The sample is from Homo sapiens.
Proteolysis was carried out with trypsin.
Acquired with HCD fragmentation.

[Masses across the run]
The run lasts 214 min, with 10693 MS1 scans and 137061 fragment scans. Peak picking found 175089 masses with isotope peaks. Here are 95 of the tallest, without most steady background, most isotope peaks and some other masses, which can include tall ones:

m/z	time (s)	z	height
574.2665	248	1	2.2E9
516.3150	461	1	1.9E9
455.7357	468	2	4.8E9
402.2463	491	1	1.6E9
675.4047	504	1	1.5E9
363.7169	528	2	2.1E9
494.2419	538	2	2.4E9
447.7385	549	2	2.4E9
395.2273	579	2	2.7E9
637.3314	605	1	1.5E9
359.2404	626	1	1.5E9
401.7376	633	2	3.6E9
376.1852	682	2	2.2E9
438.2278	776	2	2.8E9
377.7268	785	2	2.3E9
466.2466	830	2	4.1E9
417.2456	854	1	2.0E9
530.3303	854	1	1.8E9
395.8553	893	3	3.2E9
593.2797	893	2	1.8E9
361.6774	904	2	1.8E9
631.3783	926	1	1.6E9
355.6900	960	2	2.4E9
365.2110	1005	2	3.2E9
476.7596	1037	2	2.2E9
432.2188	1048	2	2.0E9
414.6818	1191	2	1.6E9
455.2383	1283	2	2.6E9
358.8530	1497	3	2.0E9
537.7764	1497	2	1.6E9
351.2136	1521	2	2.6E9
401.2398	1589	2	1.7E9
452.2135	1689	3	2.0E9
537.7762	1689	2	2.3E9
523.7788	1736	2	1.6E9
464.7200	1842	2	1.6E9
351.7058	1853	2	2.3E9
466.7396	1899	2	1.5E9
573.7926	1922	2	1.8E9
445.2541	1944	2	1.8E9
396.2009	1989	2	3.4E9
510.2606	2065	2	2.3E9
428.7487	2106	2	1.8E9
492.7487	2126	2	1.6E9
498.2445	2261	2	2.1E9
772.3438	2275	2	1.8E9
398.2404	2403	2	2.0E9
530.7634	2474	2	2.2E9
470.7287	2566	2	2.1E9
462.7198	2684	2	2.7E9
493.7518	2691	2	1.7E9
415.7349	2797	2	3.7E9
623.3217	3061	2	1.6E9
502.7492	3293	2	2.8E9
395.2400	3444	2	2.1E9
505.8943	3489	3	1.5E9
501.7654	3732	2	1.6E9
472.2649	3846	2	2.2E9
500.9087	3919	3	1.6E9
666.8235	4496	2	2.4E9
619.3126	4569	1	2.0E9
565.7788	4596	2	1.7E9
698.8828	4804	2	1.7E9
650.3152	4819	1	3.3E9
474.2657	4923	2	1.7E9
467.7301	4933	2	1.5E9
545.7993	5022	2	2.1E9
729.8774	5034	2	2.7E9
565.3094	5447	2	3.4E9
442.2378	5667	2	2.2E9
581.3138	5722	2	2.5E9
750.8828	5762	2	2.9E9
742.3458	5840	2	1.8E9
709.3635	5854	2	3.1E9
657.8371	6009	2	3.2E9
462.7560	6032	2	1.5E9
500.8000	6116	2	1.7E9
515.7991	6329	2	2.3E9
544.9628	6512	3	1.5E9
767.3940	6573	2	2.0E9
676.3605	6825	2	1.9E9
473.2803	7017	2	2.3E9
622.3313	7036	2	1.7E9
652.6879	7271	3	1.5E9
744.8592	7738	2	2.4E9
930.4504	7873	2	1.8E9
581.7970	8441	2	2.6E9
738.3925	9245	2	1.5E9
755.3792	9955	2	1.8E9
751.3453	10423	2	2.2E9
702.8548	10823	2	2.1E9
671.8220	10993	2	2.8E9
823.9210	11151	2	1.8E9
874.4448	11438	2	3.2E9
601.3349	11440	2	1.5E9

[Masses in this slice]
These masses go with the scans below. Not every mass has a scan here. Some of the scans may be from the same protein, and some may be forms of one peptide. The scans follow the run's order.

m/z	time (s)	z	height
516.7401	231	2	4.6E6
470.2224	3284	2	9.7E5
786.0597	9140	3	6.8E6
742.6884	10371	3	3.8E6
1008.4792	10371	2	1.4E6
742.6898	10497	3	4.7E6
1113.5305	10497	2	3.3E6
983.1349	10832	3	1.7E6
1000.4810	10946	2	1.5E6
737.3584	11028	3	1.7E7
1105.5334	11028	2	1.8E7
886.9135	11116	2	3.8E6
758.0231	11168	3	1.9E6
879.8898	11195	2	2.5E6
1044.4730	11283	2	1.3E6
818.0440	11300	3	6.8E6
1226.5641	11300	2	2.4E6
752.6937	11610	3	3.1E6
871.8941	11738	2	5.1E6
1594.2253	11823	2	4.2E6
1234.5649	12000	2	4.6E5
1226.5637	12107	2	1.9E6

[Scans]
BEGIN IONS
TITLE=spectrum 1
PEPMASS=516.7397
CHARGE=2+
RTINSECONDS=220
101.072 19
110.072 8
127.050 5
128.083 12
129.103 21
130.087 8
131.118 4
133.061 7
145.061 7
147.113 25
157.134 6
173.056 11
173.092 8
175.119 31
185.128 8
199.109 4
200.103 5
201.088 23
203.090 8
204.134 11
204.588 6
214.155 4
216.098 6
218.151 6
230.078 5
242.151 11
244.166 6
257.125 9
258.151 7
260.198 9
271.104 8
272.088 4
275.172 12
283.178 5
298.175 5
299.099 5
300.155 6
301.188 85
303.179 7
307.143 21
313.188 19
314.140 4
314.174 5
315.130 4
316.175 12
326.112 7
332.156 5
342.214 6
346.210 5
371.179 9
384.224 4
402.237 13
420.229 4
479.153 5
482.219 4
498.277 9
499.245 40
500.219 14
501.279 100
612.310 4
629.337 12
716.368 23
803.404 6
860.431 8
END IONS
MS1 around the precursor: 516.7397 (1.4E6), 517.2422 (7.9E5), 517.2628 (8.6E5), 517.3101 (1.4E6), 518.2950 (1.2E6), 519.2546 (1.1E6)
Annotation: 175.119 [y1+ +R]; 501.279 [y5+]; 629.337 [y6+ +Q]; 716.368 [y7+ +S]; 803.404 [y8+ +S]; 860.431 [y9+ +G]; 173.056 [b2+ +GN(+0.98)]; 230.078 [b3+ +G]; 612.310 [y6-NH3+]; 299.099 [b4-H2O+]; 145.061 [a2+]; 101.072 [Q immonium]
Suggested sequence: GN(+0.98)GSSQPGTAR
Reliability: firm

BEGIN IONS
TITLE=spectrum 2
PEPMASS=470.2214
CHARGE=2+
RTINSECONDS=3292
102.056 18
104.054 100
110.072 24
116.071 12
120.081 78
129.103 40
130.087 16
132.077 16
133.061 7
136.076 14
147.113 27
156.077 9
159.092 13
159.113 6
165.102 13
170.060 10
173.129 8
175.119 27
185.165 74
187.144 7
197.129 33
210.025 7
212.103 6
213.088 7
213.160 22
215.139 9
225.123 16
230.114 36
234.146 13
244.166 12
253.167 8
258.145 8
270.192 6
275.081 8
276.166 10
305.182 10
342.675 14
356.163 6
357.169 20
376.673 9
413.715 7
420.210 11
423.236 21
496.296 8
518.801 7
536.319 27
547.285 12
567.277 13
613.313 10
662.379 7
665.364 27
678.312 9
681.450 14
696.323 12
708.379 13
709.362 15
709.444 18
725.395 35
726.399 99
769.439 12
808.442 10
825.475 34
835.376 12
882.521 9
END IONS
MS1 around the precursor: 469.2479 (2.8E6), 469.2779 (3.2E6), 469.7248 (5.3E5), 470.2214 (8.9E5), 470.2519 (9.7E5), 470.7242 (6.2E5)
Annotation: 175.119 [y1+ +R]; 276.166 [y2+ +T]; 423.236 [y3+ +F]; 536.319 [y4+ +L]; 665.364 [y5+ +E]; 275.081 [b2+ +NC(+57.02)]; 102.056 [E immonium]; 120.081 [F immonium]
Suggested sequence: NC(+57.02)ELFTR
Reliability: firm

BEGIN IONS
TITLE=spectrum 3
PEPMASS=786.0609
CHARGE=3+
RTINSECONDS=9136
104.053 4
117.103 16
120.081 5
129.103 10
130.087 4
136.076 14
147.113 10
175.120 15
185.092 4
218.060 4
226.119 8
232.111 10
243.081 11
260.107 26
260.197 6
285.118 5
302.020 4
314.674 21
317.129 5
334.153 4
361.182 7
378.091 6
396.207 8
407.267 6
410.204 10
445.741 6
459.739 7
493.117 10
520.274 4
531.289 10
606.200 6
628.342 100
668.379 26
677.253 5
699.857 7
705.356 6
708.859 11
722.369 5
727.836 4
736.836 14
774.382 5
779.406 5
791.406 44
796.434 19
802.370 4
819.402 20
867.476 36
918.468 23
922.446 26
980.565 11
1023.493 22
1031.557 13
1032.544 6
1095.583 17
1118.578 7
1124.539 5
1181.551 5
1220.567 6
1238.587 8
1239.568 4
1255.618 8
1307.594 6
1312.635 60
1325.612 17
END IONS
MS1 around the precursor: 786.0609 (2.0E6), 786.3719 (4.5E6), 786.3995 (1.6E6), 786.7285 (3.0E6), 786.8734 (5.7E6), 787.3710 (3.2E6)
Annotation: 175.120 [y1+ +R]; 361.182 [y3+ +AD]; 531.289 [y5+ +GI]; 628.342 [y6+ +P]; 314.674 [y6++]; 791.406 [y7+ +Y]; 396.207 [y7++]; 922.446 [y8+ +M]; 1023.493 [y9+ +T]; 1124.539 [y10+ +T]; 1181.551 [y11+ +G]; 1238.587 [y12+ +G]; 1325.612 [y13+ +S]; 520.274 [b4+]; 705.356 [b6+ +AN]; 819.402 [b7+ +N]; 410.204 [b7++]; 918.468 [b8+ +V]; 459.739 [b8++]; 1031.557 [b9+ +L]; 1118.578 [b10+ +S]; 774.382 [y7-NH3+]; 1220.567 [y12-H2O+]; 1307.594 [y13-H2O+]; 226.119 [b2-H2O+]; 802.370 [b7-NH3+]; 708.859 [b14-H2O++]; 104.053 [M immonium]; 136.076 [Y immonium]
Suggested sequence: KDLYANNVLSGGTTMYPGIADR
Reliability: firm

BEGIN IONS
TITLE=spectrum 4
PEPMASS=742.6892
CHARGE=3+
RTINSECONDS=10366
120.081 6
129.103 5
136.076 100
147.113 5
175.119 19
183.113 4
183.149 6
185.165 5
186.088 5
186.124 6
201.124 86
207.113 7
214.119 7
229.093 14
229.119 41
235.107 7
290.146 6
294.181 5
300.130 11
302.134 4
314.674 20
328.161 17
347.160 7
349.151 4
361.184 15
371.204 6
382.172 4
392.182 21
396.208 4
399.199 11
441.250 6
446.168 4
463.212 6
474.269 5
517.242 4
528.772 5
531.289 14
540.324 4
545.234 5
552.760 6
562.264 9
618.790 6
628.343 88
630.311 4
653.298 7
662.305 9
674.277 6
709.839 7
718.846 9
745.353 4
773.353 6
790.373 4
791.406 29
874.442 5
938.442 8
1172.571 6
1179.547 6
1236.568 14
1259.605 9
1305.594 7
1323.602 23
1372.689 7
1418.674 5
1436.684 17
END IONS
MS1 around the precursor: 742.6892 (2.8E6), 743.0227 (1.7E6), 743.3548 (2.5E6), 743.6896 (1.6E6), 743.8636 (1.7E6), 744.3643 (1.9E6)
Annotation: 175.119 [y1+ +R]; 290.146 [y2+ +D]; 361.184 [y3+ +A]; 474.269 [y4+ +I]; 531.289 [y5+ +G]; 628.343 [y6+ +P]; 314.674 [y6++]; 791.406 [y7+ +Y]; 396.208 [y7++]; 938.442 [y8+ +M(+15.99)]; 1179.547 [y11+ +GT(-18.01)T]; 1236.568 [y12+ +G]; 618.790 [y12++]; 1323.602 [y13+ +S]; 662.305 [y13++]; 1436.684 [y14+ +L]; 718.846 [y14++]; 229.119 [b2+ +DL]; 392.182 [b3+ +Y]; 790.373 [b7+]; 874.442 [y8-CH4SO+]; 552.760 [y10-H2O++]; 1172.571 [y12-CH4SO+]; 1259.605 [y13-CH4SO+]; 1305.594 [y13-H2O+]; 653.298 [y13-H2O++]; 1372.689 [y14-CH4SO+]; 1418.674 [y14-H2O+]; 709.839 [y14-H2O++]; 674.277 [b6-NH3+]; 773.353 [b7-NH3+]; 201.124 [a2+]; 186.088 [int AN]; 186.124 [int NV-CO]; 207.113 [int YA-CO]; 214.119 [int NV]; 229.093 [int NN]; 235.107 [int YA]; 300.130 [int ANN]; 328.161 [int NNV]; 349.151 [int YAN]; 399.199 [int ANNV]; 136.076 [Y immonium]
Suggested sequence: DLYANNVLSGGT(-18.01)TM(+15.99)YPGIADR
Reliability: tentative
Close rivals: DLYANNVLSGGTT(-18.01)M(+15.99)YPGIADR, tentative
The peaks do not settle the modification site.

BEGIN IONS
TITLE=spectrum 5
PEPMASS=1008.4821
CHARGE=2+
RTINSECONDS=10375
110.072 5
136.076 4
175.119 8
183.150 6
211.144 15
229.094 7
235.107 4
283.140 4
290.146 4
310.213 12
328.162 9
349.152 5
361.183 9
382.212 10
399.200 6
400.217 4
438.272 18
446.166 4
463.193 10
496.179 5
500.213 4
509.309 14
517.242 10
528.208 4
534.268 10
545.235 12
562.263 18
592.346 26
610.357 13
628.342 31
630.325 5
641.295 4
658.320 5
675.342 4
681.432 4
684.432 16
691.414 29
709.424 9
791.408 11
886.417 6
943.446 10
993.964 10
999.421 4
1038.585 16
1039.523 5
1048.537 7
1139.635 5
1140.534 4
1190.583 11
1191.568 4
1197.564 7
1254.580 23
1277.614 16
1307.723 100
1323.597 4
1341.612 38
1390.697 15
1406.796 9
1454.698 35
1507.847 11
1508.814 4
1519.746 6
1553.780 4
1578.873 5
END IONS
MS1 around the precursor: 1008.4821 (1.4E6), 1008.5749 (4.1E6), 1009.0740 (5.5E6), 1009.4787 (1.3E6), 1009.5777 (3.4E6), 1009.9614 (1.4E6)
Relative to scan 3, this peptide measures about 340.21 Da lighter. The peaks in common include scan 3's y1+, y3+, y6+ and y7+.
Annotation: 175.119 [y1+ +R]; 290.146 [y2+ +D]; 361.183 [y3+ +A]; 628.342 [y6+ +PGI]; 791.408 [y7+ +Y]; 1140.534 [y10+ +TTM(+15.99)]; 1197.564 [y11+ +G]; 1254.580 [y12+ +G]; 1341.612 [y13+ +S]; 1454.698 [y14+ +L]; 1553.780 [y15+ +V]; 235.107 [b2+ +YA]; 349.152 [b3+ +N]; 463.193 [b4+ +N]; 562.263 [b5+ +V]; 675.342 [b6+ +L]; 1190.583 [y12-CH4SO+]; 1277.614 [y13-CH4SO+]; 1323.597 [y13-H2O+]; 1390.697 [y14-CH4SO+]; 446.166 [b4-NH3+]; 545.235 [b5-NH3+]; 658.320 [b6-NH3+]; 534.268 [a5+]; 328.162 [int NNV]; 399.200 [int ANNV]; 136.076 [Y immonium]
Suggested sequence: YANNVLSGGTTM(+15.99)YPGIADR
Reliability: firm

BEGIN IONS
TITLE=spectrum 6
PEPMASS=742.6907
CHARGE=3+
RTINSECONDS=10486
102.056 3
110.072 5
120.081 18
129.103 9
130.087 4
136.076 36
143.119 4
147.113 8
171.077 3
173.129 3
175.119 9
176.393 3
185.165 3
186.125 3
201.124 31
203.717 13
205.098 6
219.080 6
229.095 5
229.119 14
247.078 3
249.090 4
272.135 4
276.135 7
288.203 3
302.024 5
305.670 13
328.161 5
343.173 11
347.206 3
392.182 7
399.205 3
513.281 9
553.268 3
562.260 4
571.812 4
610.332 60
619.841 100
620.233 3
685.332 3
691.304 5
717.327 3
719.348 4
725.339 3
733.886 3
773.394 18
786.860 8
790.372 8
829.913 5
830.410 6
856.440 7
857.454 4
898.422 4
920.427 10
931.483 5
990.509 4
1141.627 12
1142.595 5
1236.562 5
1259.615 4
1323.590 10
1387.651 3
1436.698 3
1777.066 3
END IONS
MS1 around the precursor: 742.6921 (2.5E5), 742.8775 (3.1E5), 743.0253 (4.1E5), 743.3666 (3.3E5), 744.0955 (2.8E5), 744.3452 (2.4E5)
Annotation: 175.119 [y1+ +R]; 272.135 [y2+ +D(-18.01)]; 343.173 [y3+ +A]; 513.281 [y5+ +GI]; 610.332 [y6+ +P]; 305.670 [y6++]; 773.394 [y7+ +Y]; 920.427 [y8+ +M(+15.99)]; 1236.562 [y12+]; 1323.590 [y13+ +S]; 1436.698 [y14+ +L]; 229.119 [b2+ +DL]; 392.182 [b3+ +Y]; 691.304 [b6+ +ANN]; 790.372 [b7+ +V]; 990.509 [b9+ +LS]; 201.124 [a2+]; 229.095 [int NN]; 249.090 [int TM(+15.99)]; 328.161 [int NNV]; 136.076 [Y immonium]
Suggested sequence: DLYANNVLSGGTTM(+15.99)YPGIAD(-18.01)R
Reliability: good

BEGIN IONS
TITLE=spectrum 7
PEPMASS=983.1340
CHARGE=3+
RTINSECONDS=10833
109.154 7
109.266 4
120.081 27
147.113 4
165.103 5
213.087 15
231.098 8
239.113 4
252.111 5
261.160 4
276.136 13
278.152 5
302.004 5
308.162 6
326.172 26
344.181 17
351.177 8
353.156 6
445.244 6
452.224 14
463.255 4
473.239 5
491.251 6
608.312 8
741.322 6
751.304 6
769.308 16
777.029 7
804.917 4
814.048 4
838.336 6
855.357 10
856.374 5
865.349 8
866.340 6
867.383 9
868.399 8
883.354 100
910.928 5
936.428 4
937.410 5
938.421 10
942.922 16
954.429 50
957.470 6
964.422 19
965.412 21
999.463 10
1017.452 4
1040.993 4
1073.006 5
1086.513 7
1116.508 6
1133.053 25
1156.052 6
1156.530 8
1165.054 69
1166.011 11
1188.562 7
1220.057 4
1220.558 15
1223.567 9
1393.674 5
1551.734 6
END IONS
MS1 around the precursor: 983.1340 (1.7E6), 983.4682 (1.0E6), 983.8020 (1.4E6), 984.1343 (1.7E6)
Annotation: 147.113 [y1+ +K]; 278.152 [y2+ +M]; 957.470 [y8+]; 1086.513 [y9+ +E]; 1223.567 [y10+ +H]; 1393.674 [y12+ +GI]; 1551.734 [y14+ +SA]; 942.922 [y17++ +GM(+15.99)E]; 999.463 [y18++ +I]; 1073.006 [y19++ +F]; 1116.508 [y20++ +S]; 1165.054 [y21++ +P]; 231.098 [b2+ +ET]; 344.181 [b3+ +L]; 491.251 [b4+ +F]; 910.928 [y17-CH4SO++]; 1156.052 [y21-H2O++]; 1156.530 [y21-NH3++]; 1220.057 [y22-H2O++]; 1220.558 [y22-NH3++]; 213.087 [b2-H2O+]; 326.172 [b3-H2O+]; 473.239 [b4-H2O+]; 463.255 [a4+]; 445.244 [int PSFI]; 120.081 [F immonium]
Suggested sequence: ETLFQPSFIGM(+15.99)ESAGIHETTYNSIMK
Reliability: firm

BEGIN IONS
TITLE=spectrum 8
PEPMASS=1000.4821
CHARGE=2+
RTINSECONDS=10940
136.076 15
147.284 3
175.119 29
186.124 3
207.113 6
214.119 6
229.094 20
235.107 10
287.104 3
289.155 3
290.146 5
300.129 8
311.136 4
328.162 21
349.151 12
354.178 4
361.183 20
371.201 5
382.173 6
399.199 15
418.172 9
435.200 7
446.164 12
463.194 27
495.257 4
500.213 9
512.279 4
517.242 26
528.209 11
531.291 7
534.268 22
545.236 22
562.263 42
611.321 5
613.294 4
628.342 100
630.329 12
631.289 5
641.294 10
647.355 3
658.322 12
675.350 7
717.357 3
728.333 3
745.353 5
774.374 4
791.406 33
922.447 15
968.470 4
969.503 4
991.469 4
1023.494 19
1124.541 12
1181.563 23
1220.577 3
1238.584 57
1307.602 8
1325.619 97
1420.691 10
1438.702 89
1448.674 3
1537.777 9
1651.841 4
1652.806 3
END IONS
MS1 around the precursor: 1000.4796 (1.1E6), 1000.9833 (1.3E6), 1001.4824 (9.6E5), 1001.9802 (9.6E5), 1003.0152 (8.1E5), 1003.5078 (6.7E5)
Compared with scan 5, this peptide measures about 16.00 Da lighter. Shared peaks include scan 5's b4+, b5+, b6+, y1+, y2+, y3+, y6+ and y7+. Shifted by that mass: scan 5's y10+ to 1124.541, y11+ to 1181.563, y12+ to 1238.584, y13+ to 1325.619, y14+ to 1438.702.
Annotation: 175.119 [y1+ +R]; 290.146 [y2+ +D]; 361.183 [y3+ +A]; 531.291 [y5+ +GI]; 628.342 [y6+ +P]; 791.406 [y7+ +Y]; 922.447 [y8+ +M]; 1023.494 [y9+ +T]; 1124.541 [y10+ +T]; 1181.563 [y11+ +G]; 1238.584 [y12+ +G]; 1325.619 [y13+ +S]; 1438.702 [y14+ +L]; 1537.777 [y15+ +V]; 235.107 [b2+ +YA]; 349.151 [b3+ +N]; 463.194 [b4+ +N]; 562.263 [b5+ +V]; 675.350 [b6+ +L]; 611.321 [y6-NH3+]; 774.374 [y7-NH3+]; 1220.577 [y12-H2O+]; 1307.602 [y13-H2O+]; 1420.691 [y14-H2O+]; 446.164 [b4-NH3+]; 545.236 [b5-NH3+]; 658.322 [b6-NH3+]; 745.353 [b7-NH3+]; 207.113 [a2+]; 435.200 [a4+]; 534.268 [a5+]; 647.355 [a6+]; 991.469 [precursor-H2O++]; 186.124 [int NV-CO]; 214.119 [int NV]; 229.094 [int NN]; 300.129 [int ANN]; 328.162 [int NNV]; 399.199 [int ANNV]; 136.076 [Y immonium]
Suggested sequence: YANNVLSGGTTMYPGIADR
Reliability: firm

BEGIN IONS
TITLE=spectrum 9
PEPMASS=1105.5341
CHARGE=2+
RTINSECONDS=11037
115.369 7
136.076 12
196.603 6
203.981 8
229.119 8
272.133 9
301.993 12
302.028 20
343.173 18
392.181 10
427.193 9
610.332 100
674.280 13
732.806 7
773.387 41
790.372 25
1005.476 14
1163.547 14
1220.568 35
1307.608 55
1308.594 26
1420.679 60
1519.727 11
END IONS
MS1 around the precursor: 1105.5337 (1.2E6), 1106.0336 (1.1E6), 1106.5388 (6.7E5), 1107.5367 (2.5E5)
Compared with scan 6, the neutral mass is about 16.00 Da lighter. Shared peaks include scan 6's b2+, b3+, b7+, y2+, y3+, y6+ and y7+. Moved by the same mass: that scan's y12+ to 1220.568, y13+ to 1307.608, y14+ to 1420.679.
Annotation: 272.133 [y2+ +D(-18.01)R]; 343.173 [y3+ +A]; 610.332 [y6+ +PGI]; 773.387 [y7+ +Y]; 1005.476 [y9+ +TM]; 1163.547 [y11+ +GT]; 1220.568 [y12+ +G]; 1307.608 [y13+ +S]; 1420.679 [y14+ +L]; 229.119 [b2+ +DL]; 392.181 [b3+ +Y]; 790.372 [b7+]; 674.280 [b6-NH3+]; 136.076 [Y immonium]
Suggested sequence: DLYANNVLSGGTTMYPGIAD(-18.01)R
Reliability: good

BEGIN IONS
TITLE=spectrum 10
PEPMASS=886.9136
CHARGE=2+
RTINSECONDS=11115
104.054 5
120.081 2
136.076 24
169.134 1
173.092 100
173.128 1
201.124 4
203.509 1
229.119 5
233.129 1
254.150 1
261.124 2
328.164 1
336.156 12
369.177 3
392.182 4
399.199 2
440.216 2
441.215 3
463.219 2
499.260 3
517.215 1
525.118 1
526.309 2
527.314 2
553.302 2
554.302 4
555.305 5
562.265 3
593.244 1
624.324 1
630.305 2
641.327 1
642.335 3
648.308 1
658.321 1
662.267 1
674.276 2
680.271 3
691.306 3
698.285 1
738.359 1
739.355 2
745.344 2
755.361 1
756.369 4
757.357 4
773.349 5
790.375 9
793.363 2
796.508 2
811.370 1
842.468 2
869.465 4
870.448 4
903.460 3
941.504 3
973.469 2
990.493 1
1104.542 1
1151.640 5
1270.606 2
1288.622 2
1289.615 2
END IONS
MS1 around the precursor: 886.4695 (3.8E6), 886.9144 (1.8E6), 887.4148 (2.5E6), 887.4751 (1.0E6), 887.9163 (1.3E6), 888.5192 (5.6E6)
Compared with scan 9, the neutral mass is about 437.24 Da lighter. Recurring here: that scan's b2+, b3+ and b7+. Moved by the same mass: scan 9's y6+ to 173.092 (y2+ here), y7+ to 336.156 (y3+ here).
Annotation: 173.092 [y2+ +PG]; 336.156 [y3+ +Y]; 229.119 [b2+ +DL]; 392.182 [b3+ +Y]; 463.219 [b4+ +A]; 691.306 [b6+ +NN]; 790.375 [b7+ +V]; 903.460 [b8+ +L]; 990.493 [b9+ +S]; 1104.542 [b11+ +GG]; 674.276 [b6-NH3+]; 773.349 [b7-NH3+]; 973.469 [b9-NH3+]; 1288.622 [b13-H2O+]; 201.124 [a2+]; 233.129 [int YP-CO]; 261.124 [int YP]; 328.164 [int NNV]; 399.199 [int ANNV]; 104.054 [M immonium]; 136.076 [Y immonium]; 1289.615 [b13-H2O+ iso1]
Suggested sequence: DLYANNVLSGGTTMYPG
Reliability: firm

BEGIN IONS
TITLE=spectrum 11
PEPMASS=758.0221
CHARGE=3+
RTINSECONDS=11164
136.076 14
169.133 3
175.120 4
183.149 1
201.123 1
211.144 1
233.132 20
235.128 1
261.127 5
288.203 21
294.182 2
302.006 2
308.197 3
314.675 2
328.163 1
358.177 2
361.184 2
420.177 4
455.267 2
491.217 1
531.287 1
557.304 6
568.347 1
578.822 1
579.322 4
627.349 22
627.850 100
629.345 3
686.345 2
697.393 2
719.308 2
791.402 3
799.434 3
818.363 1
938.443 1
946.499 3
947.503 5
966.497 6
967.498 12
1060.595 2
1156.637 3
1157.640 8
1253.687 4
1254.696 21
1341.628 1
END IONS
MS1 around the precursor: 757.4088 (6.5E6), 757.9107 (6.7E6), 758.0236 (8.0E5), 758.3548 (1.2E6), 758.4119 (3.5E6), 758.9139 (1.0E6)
Annotation: 175.120 [y1+ +R]; 361.184 [y3+ +AD]; 531.287 [y5+ +GI]; 314.675 [y6++ +P]; 791.402 [y7+ +Y]; 938.443 [y8+ +M(+15.99)]; 1341.628 [y13+]; 420.177 [b3+ +(+27.99)-DLY]; 491.217 [b4+ +A]; 719.308 [b6+ +NN]; 818.363 [b7+ +V]; 136.076 [Y immonium]
Suggested sequence: (+27.99)-DLYANNVLSGGTTM(+15.99)YPGIADR
Reliability: tentative

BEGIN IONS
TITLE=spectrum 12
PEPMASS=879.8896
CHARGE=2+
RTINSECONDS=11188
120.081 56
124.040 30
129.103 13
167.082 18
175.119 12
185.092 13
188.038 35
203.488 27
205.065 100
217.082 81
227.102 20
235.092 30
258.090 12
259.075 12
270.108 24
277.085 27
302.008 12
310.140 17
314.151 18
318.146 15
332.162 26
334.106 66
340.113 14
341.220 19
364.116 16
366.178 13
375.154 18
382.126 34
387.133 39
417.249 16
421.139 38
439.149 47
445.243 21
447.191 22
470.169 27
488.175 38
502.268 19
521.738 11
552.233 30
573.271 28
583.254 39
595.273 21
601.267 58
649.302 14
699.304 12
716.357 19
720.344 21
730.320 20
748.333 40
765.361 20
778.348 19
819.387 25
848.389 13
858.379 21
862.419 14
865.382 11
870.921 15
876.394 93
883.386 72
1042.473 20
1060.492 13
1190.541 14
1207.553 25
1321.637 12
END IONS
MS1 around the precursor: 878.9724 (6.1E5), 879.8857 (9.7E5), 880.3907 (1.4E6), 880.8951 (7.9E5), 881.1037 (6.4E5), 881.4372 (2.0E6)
Annotation: 235.092 [y2+ +ES]; 382.126 [y3+ +M(+15.99)]; 439.149 [y4+ +G]; 552.233 [y5+ +I]; 699.304 [y6+ +F]; 883.386 [y8+ +PS]; 258.090 [b2+ +C(+57.02)P]; 387.133 [b3+ +E]; 488.175 [b4+ +T]; 601.267 [b5+ +L]; 748.333 [b6+ +F]; 876.394 [b7+ +Q]; 1060.492 [b9+ +PS]; 1207.553 [b10+ +F]; 217.082 [y2-H2O+]; 364.116 [y3-H2O+]; 375.154 [y4-CH4SO+]; 421.139 [y4-H2O+]; 819.387 [y8-CH4SO+]; 865.382 [y8-H2O+]; 470.169 [b4-H2O+]; 583.254 [b5-H2O+]; 730.320 [b6-H2O+]; 858.379 [b7-H2O+]; 1042.473 [b9-H2O+]; 573.271 [a5+]; 167.082 [int PS-H2O]; 185.092 [int PS]; 205.065 [int GM(+15.99)]; 227.102 [int PE]; 259.075 [int M(+15.99)E-H2O]; 277.085 [int M(+15.99)E]; 314.151 [int PSF-H2O]; 318.146 [int IGM(+15.99)]; 332.162 [int PSF]; 334.106 [int GM(+15.99)E]; 445.243 [int PSFI]; 447.191 [int IGM(+15.99)E]; 502.268 [int PSFIG]; 649.302 [int PSFIGM(+15.99)]; 716.357 [int PETLFQ]; 120.081 [F immonium]
Suggested sequence: C(+57.02)PETLFQPSFIGM(+15.99)ES
Reliability: firm

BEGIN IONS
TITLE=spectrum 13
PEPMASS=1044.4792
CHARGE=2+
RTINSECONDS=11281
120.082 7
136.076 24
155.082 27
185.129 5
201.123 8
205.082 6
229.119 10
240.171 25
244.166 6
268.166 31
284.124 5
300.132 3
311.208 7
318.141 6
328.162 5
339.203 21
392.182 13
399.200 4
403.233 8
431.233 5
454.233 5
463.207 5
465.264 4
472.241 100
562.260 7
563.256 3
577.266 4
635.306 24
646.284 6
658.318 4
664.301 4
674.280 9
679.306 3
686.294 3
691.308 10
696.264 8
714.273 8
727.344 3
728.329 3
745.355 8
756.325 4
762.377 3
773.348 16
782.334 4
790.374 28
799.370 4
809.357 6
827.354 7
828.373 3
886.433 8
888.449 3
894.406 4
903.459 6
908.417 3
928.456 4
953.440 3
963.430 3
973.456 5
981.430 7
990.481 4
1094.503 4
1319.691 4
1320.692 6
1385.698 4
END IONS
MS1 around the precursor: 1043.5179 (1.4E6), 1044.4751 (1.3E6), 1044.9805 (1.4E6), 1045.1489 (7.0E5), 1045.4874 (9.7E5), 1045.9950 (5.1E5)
Compared with scan 6, the neutral mass is about 138.11 Da lighter. Recurring here: scan 6's b2+, b3+, b6+ and b7+. Shifted by that mass: that scan's y8+ to 782.334 (y7+ here).
Annotation: 205.082 [y2+ +AD]; 472.241 [y5+ +PGI]; 635.306 [y6+ +Y]; 782.334 [y7+ +M(+15.99)]; 229.119 [b2+ +DL]; 392.182 [b3+ +Y]; 577.266 [b5+ +AN]; 691.308 [b6+ +N]; 790.374 [b7+ +V]; 903.459 [b8+ +L]; 454.233 [y5-H2O+]; 674.280 [b6-NH3+]; 773.348 [b7-NH3+]; 886.433 [b8-NH3+]; 973.456 [b9-NH3+]; 201.123 [a2+]; 762.377 [a7+]; 155.082 [int PG]; 185.129 [int IA]; 268.166 [int PGI]; 300.132 [int ANN]; 328.162 [int NNV]; 339.203 [int PGIA]; 399.200 [int ANNV]; 431.233 [int YPGI]; 136.076 [Y immonium]
Suggested sequence: DLYANNVLSGGTTM(+15.99)YPGIAD
Reliability: firm

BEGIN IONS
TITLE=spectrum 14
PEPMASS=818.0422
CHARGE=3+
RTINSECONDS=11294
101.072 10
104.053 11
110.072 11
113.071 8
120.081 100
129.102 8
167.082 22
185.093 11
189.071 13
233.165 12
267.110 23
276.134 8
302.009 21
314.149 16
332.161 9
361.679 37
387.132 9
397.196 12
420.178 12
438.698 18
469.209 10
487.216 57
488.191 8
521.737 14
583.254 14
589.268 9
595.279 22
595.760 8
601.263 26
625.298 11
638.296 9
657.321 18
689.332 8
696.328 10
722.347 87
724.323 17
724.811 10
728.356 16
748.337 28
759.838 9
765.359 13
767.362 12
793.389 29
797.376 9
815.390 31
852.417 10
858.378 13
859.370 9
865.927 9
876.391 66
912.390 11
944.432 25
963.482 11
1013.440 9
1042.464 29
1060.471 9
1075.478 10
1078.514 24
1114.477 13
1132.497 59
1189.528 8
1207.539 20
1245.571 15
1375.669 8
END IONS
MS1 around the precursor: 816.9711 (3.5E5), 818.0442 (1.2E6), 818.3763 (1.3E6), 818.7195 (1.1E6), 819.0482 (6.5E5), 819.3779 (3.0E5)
Relative to scan 12, this peptide measures about 693.34 Da heavier. The peaks in common include scan 12's b3+, b5+, b6+, b7+, b9+ and b10+. Shifted by that mass: scan 12's y3+ to 1075.478 (y10+ here), y4+ to 1132.497 (y11+ here), y5+ to 1245.571 (y12+ here).
Annotation: 487.216 [y4+]; 657.321 [y6+ +GI]; 728.356 [y7+ +A]; 815.390 [y8+ +S]; 944.432 [y9+ +E]; 1075.478 [y10+ +M]; 1132.497 [y11+ +G]; 1245.571 [y12+ +I]; 689.332 [y19+++]; 387.132 [b3+ +C(+57.02)PE]; 601.263 [b5+ +TL]; 748.337 [b6+ +F]; 876.391 [b7+ +Q]; 1060.471 [b9+ +PS]; 1207.539 [b10+ +F]; 469.209 [y4-H2O+]; 797.376 [y8-H2O+]; 1114.477 [y11-H2O+]; 583.254 [b5-H2O+]; 858.378 [b7-H2O+]; 859.370 [b7-NH3+]; 1042.464 [b9-H2O+]; 1189.528 [b10-H2O+]; 167.082 [int PS-H2O]; 185.093 [int PS]; 189.071 [int GM]; 267.110 [int HE]; 276.134 [int FQ]; 314.149 [int PSF-H2O]; 332.161 [int PSF]; 101.072 [Q immonium]; 104.053 [M immonium]; 110.072 [H immonium]; 120.081 [F immonium]
Suggested sequence: C(+57.02)PETLFQPSFIGMESAGIHETT
Reliability: firm

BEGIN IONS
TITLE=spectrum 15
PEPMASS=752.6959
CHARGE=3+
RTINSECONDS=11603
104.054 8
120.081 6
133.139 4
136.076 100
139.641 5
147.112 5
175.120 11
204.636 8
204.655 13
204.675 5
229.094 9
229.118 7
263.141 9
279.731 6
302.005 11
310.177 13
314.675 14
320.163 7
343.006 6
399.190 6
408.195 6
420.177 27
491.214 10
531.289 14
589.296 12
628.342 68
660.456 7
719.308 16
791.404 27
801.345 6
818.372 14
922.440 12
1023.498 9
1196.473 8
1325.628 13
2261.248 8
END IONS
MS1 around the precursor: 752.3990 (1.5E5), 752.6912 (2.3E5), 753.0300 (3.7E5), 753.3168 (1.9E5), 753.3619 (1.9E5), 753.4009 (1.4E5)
Relative to scan 3, this peptide measures about 100.09 Da lighter. The peaks in common include that scan's y1+, y5+, y6+, y6++, y7+, y8+, y9+ and y13+. Moved by the same mass: scan 3's b4+ to 420.177 (b3+ here), b7+ to 719.308 (b6+ here), b8+ to 818.372 (b7+ here).
Annotation: 175.120 [y1+ +R]; 531.289 [y5+]; 628.342 [y6+ +P]; 314.675 [y6++]; 791.404 [y7+ +Y]; 922.440 [y8+ +M]; 1023.498 [y9+ +T]; 1325.628 [y13+]; 420.177 [b3+ +(+27.99)-DLY]; 491.214 [b4+ +A]; 719.308 [b6+ +NN]; 818.372 [b7+ +V]; 801.345 [b7-NH3+]; 229.118 [a2+]; 229.094 [int NN]; 104.054 [M immonium]; 136.076 [Y immonium]
Suggested sequence: (+27.99)-DLYANNVLSGGTTMYPGIADR
Reliability: fair

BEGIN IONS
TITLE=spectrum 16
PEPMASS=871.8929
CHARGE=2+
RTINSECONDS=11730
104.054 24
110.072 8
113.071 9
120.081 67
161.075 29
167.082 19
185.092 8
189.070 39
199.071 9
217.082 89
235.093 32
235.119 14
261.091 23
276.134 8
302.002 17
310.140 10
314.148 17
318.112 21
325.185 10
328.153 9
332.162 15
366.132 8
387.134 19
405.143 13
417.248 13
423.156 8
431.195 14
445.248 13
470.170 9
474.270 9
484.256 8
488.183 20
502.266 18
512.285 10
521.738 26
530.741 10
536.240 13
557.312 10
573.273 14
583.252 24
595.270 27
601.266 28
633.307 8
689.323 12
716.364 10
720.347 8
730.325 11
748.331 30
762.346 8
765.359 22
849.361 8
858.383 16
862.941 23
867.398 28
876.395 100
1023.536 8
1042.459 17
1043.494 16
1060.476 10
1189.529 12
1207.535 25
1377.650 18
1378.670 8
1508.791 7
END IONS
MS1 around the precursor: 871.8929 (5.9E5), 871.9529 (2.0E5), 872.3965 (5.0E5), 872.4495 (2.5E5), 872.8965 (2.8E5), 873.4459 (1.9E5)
Against scan 12, the neutral mass is about 15.99 Da lighter. Recurring here: that scan's b3+, b4+, b5+, b6+, b7+, b9+, b10+ and y2+. Shifted by that mass: scan 12's y3+ to 366.132, y4+ to 423.156, y5+ to 536.240, y8+ to 867.398.
Annotation: 235.093 [y2+ +ES]; 366.132 [y3+ +M]; 423.156 [y4+ +G]; 536.240 [y5+ +I]; 867.398 [y8+ +PSF]; 387.134 [b3+ +C(+57.02)PE]; 488.183 [b4+ +T]; 601.266 [b5+ +L]; 748.331 [b6+ +F]; 876.395 [b7+ +Q]; 1060.476 [b9+ +PS]; 1207.535 [b10+ +F]; 1377.650 [b12+ +IG]; 217.082 [y2-H2O+]; 405.143 [y4-H2O+]; 470.170 [b4-H2O+]; 583.252 [b5-H2O+]; 730.325 [b6-H2O+]; 858.383 [b7-H2O+]; 1042.459 [b9-H2O+]; 1189.529 [b10-H2O+]; 573.273 [a5+]; 161.075 [int GM-CO]; 167.082 [int PS-H2O]; 185.092 [int PS]; 189.070 [int GM]; 261.091 [int ME]; 276.134 [int FQ]; 310.140 [int PET-H2O]; 314.148 [int PSF-H2O]; 318.112 [int GME]; 328.153 [int PET]; 332.162 [int PSF]; 431.195 [int IGME]; 445.248 [int PSFI]; 502.266 [int PSFIG]; 633.307 [int PSFIGM]; 716.364 [int PETLFQ]; 104.054 [M immonium]; 120.081 [F immonium]
Suggested sequence: C(+57.02)PETLFQPSFIGMES
Reliability: firm

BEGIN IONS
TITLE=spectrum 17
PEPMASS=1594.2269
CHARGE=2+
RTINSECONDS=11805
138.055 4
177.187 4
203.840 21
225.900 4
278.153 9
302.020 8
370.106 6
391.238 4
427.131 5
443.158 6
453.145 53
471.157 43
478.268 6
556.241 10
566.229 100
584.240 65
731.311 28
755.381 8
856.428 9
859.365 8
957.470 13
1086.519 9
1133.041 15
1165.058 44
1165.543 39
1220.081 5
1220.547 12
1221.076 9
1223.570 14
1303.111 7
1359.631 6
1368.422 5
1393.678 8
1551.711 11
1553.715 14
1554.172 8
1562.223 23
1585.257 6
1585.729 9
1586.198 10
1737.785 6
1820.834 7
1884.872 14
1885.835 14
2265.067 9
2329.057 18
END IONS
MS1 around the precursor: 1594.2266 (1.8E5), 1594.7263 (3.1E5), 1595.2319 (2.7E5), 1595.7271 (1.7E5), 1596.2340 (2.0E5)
Compared with scan 7, the neutral mass is about 240.06 Da heavier. Shared peaks include that scan's y2+, y8+, y9+, y10+, y12+ and y21++. Moved by the same mass: scan 7's b2+ to 471.157 (b4+ here), b3+ to 584.240 (b5+ here), b4+ to 731.311 (b6+ here).
Annotation: 278.153 [y2+ +MK]; 391.238 [y3+ +I]; 478.268 [y4+ +S]; 755.381 [y6+ +YN]; 856.428 [y7+ +T]; 957.470 [y8+ +T]; 1086.519 [y9+ +E]; 1223.570 [y10+ +H]; 1393.678 [y12+ +GI]; 1884.872 [y17+]; 2329.057 [y21+]; 1165.058 [y21++]; 370.106 [b3+ +C(+39.99)PE]; 471.157 [b4+ +T]; 584.240 [b5+ +L]; 731.311 [b6+ +F]; 859.365 [b7+ +Q]; 1220.081 [y22-H2O++]; 1220.547 [y22-NH3++]; 453.145 [b4-H2O+]; 566.229 [b5-H2O+]; 443.158 [a4+]; 556.241 [a5+]; 1562.223 [precursor-CH4SO++]; 1585.729 [precursor-NH3++]
Suggested sequence: C(+39.99)PETLFQPSFIGM(+15.99)ESAGIHETTYNSIMK
Reliability: fair

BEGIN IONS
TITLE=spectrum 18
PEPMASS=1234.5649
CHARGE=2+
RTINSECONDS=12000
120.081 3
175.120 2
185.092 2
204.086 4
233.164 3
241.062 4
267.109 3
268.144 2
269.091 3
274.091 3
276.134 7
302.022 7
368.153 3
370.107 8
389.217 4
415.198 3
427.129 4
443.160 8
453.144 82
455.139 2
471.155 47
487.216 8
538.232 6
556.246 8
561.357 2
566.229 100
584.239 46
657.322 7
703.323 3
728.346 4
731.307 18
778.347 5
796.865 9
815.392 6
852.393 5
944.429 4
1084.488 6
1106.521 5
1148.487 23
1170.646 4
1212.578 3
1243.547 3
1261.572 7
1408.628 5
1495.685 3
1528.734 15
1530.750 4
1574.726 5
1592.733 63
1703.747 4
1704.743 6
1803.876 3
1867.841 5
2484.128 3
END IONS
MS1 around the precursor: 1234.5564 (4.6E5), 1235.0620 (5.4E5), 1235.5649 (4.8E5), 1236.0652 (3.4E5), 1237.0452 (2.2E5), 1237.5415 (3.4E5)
Against scan 14, the neutral mass is about 16.01 Da heavier. Recurring here: scan 14's y4+, y6+, y7+, y8+ and y9+. Moved by the same mass: that scan's y11+ to 1148.487, y12+ to 1261.572.
Annotation: 487.216 [y4+]; 657.322 [y6+ +GI]; 728.346 [y7+ +A]; 815.392 [y8+ +S]; 944.429 [y9+ +E]; 1148.487 [y11+ +GM(+15.99)]; 1261.572 [y12+ +I]; 1408.628 [y13+ +F]; 1495.685 [y14+ +S]; 1592.733 [y15+ +P]; 796.865 [y15++]; 1867.841 [y17+ +FQ]; 1084.488 [y11-CH4SO+]; 1243.547 [y12-H2O+]; 1528.734 [y15-CH4SO+]; 1574.726 [y15-H2O+]; 1703.747 [y16-NH3+]; 852.393 [y16-NH3++]; 368.153 [int HET]; 389.217 [int LFQ]; 120.081 [F immonium]; 1704.743 [y16-NH3+ iso1]
Suggested sequence: C(+57.02)PETLFQPSFIGM(+15.99)ESAGIHETT
Reliability: firm

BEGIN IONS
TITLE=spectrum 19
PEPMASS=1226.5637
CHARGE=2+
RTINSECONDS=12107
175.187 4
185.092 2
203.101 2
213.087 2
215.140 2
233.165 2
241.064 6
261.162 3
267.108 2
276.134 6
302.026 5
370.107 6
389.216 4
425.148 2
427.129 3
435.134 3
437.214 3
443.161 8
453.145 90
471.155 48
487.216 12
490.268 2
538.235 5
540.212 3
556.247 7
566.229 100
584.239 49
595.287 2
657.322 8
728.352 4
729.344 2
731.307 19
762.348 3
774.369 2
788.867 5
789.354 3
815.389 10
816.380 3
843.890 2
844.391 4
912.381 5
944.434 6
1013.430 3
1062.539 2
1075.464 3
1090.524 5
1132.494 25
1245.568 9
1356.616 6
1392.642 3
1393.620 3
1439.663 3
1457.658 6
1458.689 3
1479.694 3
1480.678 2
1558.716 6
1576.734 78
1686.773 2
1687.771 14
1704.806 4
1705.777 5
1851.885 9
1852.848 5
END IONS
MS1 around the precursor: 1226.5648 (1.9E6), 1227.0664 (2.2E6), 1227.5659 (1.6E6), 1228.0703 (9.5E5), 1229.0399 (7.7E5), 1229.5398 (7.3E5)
The same neutral mass as scan 14, at another charge, but 14 min later. The peaks in common include scan 14's y4+, y6+, y7+, y8+, y9+, y10+, y11+ and y12+.
Annotation: 487.216 [y4+]; 657.322 [y6+ +GI]; 728.352 [y7+ +A]; 815.389 [y8+ +S]; 944.434 [y9+ +E]; 1075.464 [y10+ +M]; 1132.494 [y11+ +G]; 1245.568 [y12+ +I]; 1392.642 [y13+ +F]; 1479.694 [y14+ +S]; 1576.734 [y15+ +P]; 788.867 [y15++]; 1704.806 [y16+ +Q]; 1851.885 [y17+ +F]; 1852.848 [b17+]; 203.101 [y2-H2O+]; 1558.716 [y15-H2O+]; 1686.773 [y16-H2O+]; 1687.771 [y16-NH3+]; 843.890 [y16-H2O++]; 844.391 [y16-NH3++]; 389.216 [int LFQ]; 437.214 [int GIHE]; 490.268 [int TLFQ]
Suggested sequence: C(+57.02)PETLFQPSFIGMESAGIHETT
Reliability: firm

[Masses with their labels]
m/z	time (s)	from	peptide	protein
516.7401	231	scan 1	GN(+0.98)GSSQPGTAR	RAB21
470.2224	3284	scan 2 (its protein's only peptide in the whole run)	NC(+57.02)ELFTR	F10 (rests on one peptide)
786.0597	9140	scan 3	KDLYANNVLSGGTTMYPGIADR	ACTC1 (or a close relative)
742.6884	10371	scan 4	DLYANNVLSGGT(-18.01)TM(+15.99)YPGIADR (site uncertain)	ACTC1 (or a close relative)
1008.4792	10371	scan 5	YANNVLSGGTTM(+15.99)YPGIADR	ACTC1 (or a close relative)
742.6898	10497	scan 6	DLYANNVLSGGTTM(+15.99)YPGIAD(-18.01)R	ACTC1 (or a close relative)
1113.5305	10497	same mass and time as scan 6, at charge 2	DLYANNVLSGGTTM(+15.99)YPGIAD(-18.01)R	ACTC1 (or a close relative)
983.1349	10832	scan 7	ETLFQPSFIGM(+15.99)ESAGIHETTYNSIMK	ACTC1 (or a close relative)
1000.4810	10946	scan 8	YANNVLSGGTTMYPGIADR	ACTC1 (or a close relative)
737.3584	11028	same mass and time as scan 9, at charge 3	DLYANNVLSGGTTMYPGIAD(-18.01)R	ACTC1 (or a close relative)
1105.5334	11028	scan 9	DLYANNVLSGGTTMYPGIAD(-18.01)R	ACTC1 (or a close relative)
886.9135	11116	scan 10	DLYANNVLSGGTTMYPG	ACTC1 (or a close relative)
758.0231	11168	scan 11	(+27.99)-DLYANNVLSGGTTM(+15.99)YPGIADR (only a guess)	ACTC1 (or a close relative), if the peptide is right
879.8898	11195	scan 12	C(+57.02)PETLFQPSFIGM(+15.99)ES	ACTC1 (or a close relative)
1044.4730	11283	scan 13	DLYANNVLSGGTTM(+15.99)YPGIAD	ACTC1 (or a close relative)
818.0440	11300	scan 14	C(+57.02)PETLFQPSFIGMESAGIHETT	ACTC1 (or a close relative)
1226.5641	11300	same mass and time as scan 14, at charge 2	C(+57.02)PETLFQPSFIGMESAGIHETT	ACTC1 (or a close relative)
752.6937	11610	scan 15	(+27.99)-DLYANNVLSGGTTMYPGIADR (uncertain)	ACTC1 (or a close relative), if the peptide is right
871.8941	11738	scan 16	C(+57.02)PETLFQPSFIGMES	ACTC1 (or a close relative)
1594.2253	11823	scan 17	C(+39.99)PETLFQPSFIGM(+15.99)ESAGIHETTYNSIMK (uncertain)	ACTC1 (or a close relative), if the peptide is right
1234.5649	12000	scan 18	C(+57.02)PETLFQPSFIGM(+15.99)ESAGIHETT	ACTC1 (or a close relative)
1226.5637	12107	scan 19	C(+57.02)PETLFQPSFIGMESAGIHETT	ACTC1 (or a close relative)

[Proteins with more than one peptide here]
- Scans 3, 4, 5, 6, 7, 8, 9, 10, 12, 13, 14, 16, 18 and 19: 8 peptides of Actin, alpha cardiac muscle 1 (ACTC1, P68032). These scans cover residues 259-286 and 293-314 of its 377 residues. Each could also come from a close relative. Scans 11, 15 and 17 may belong here too.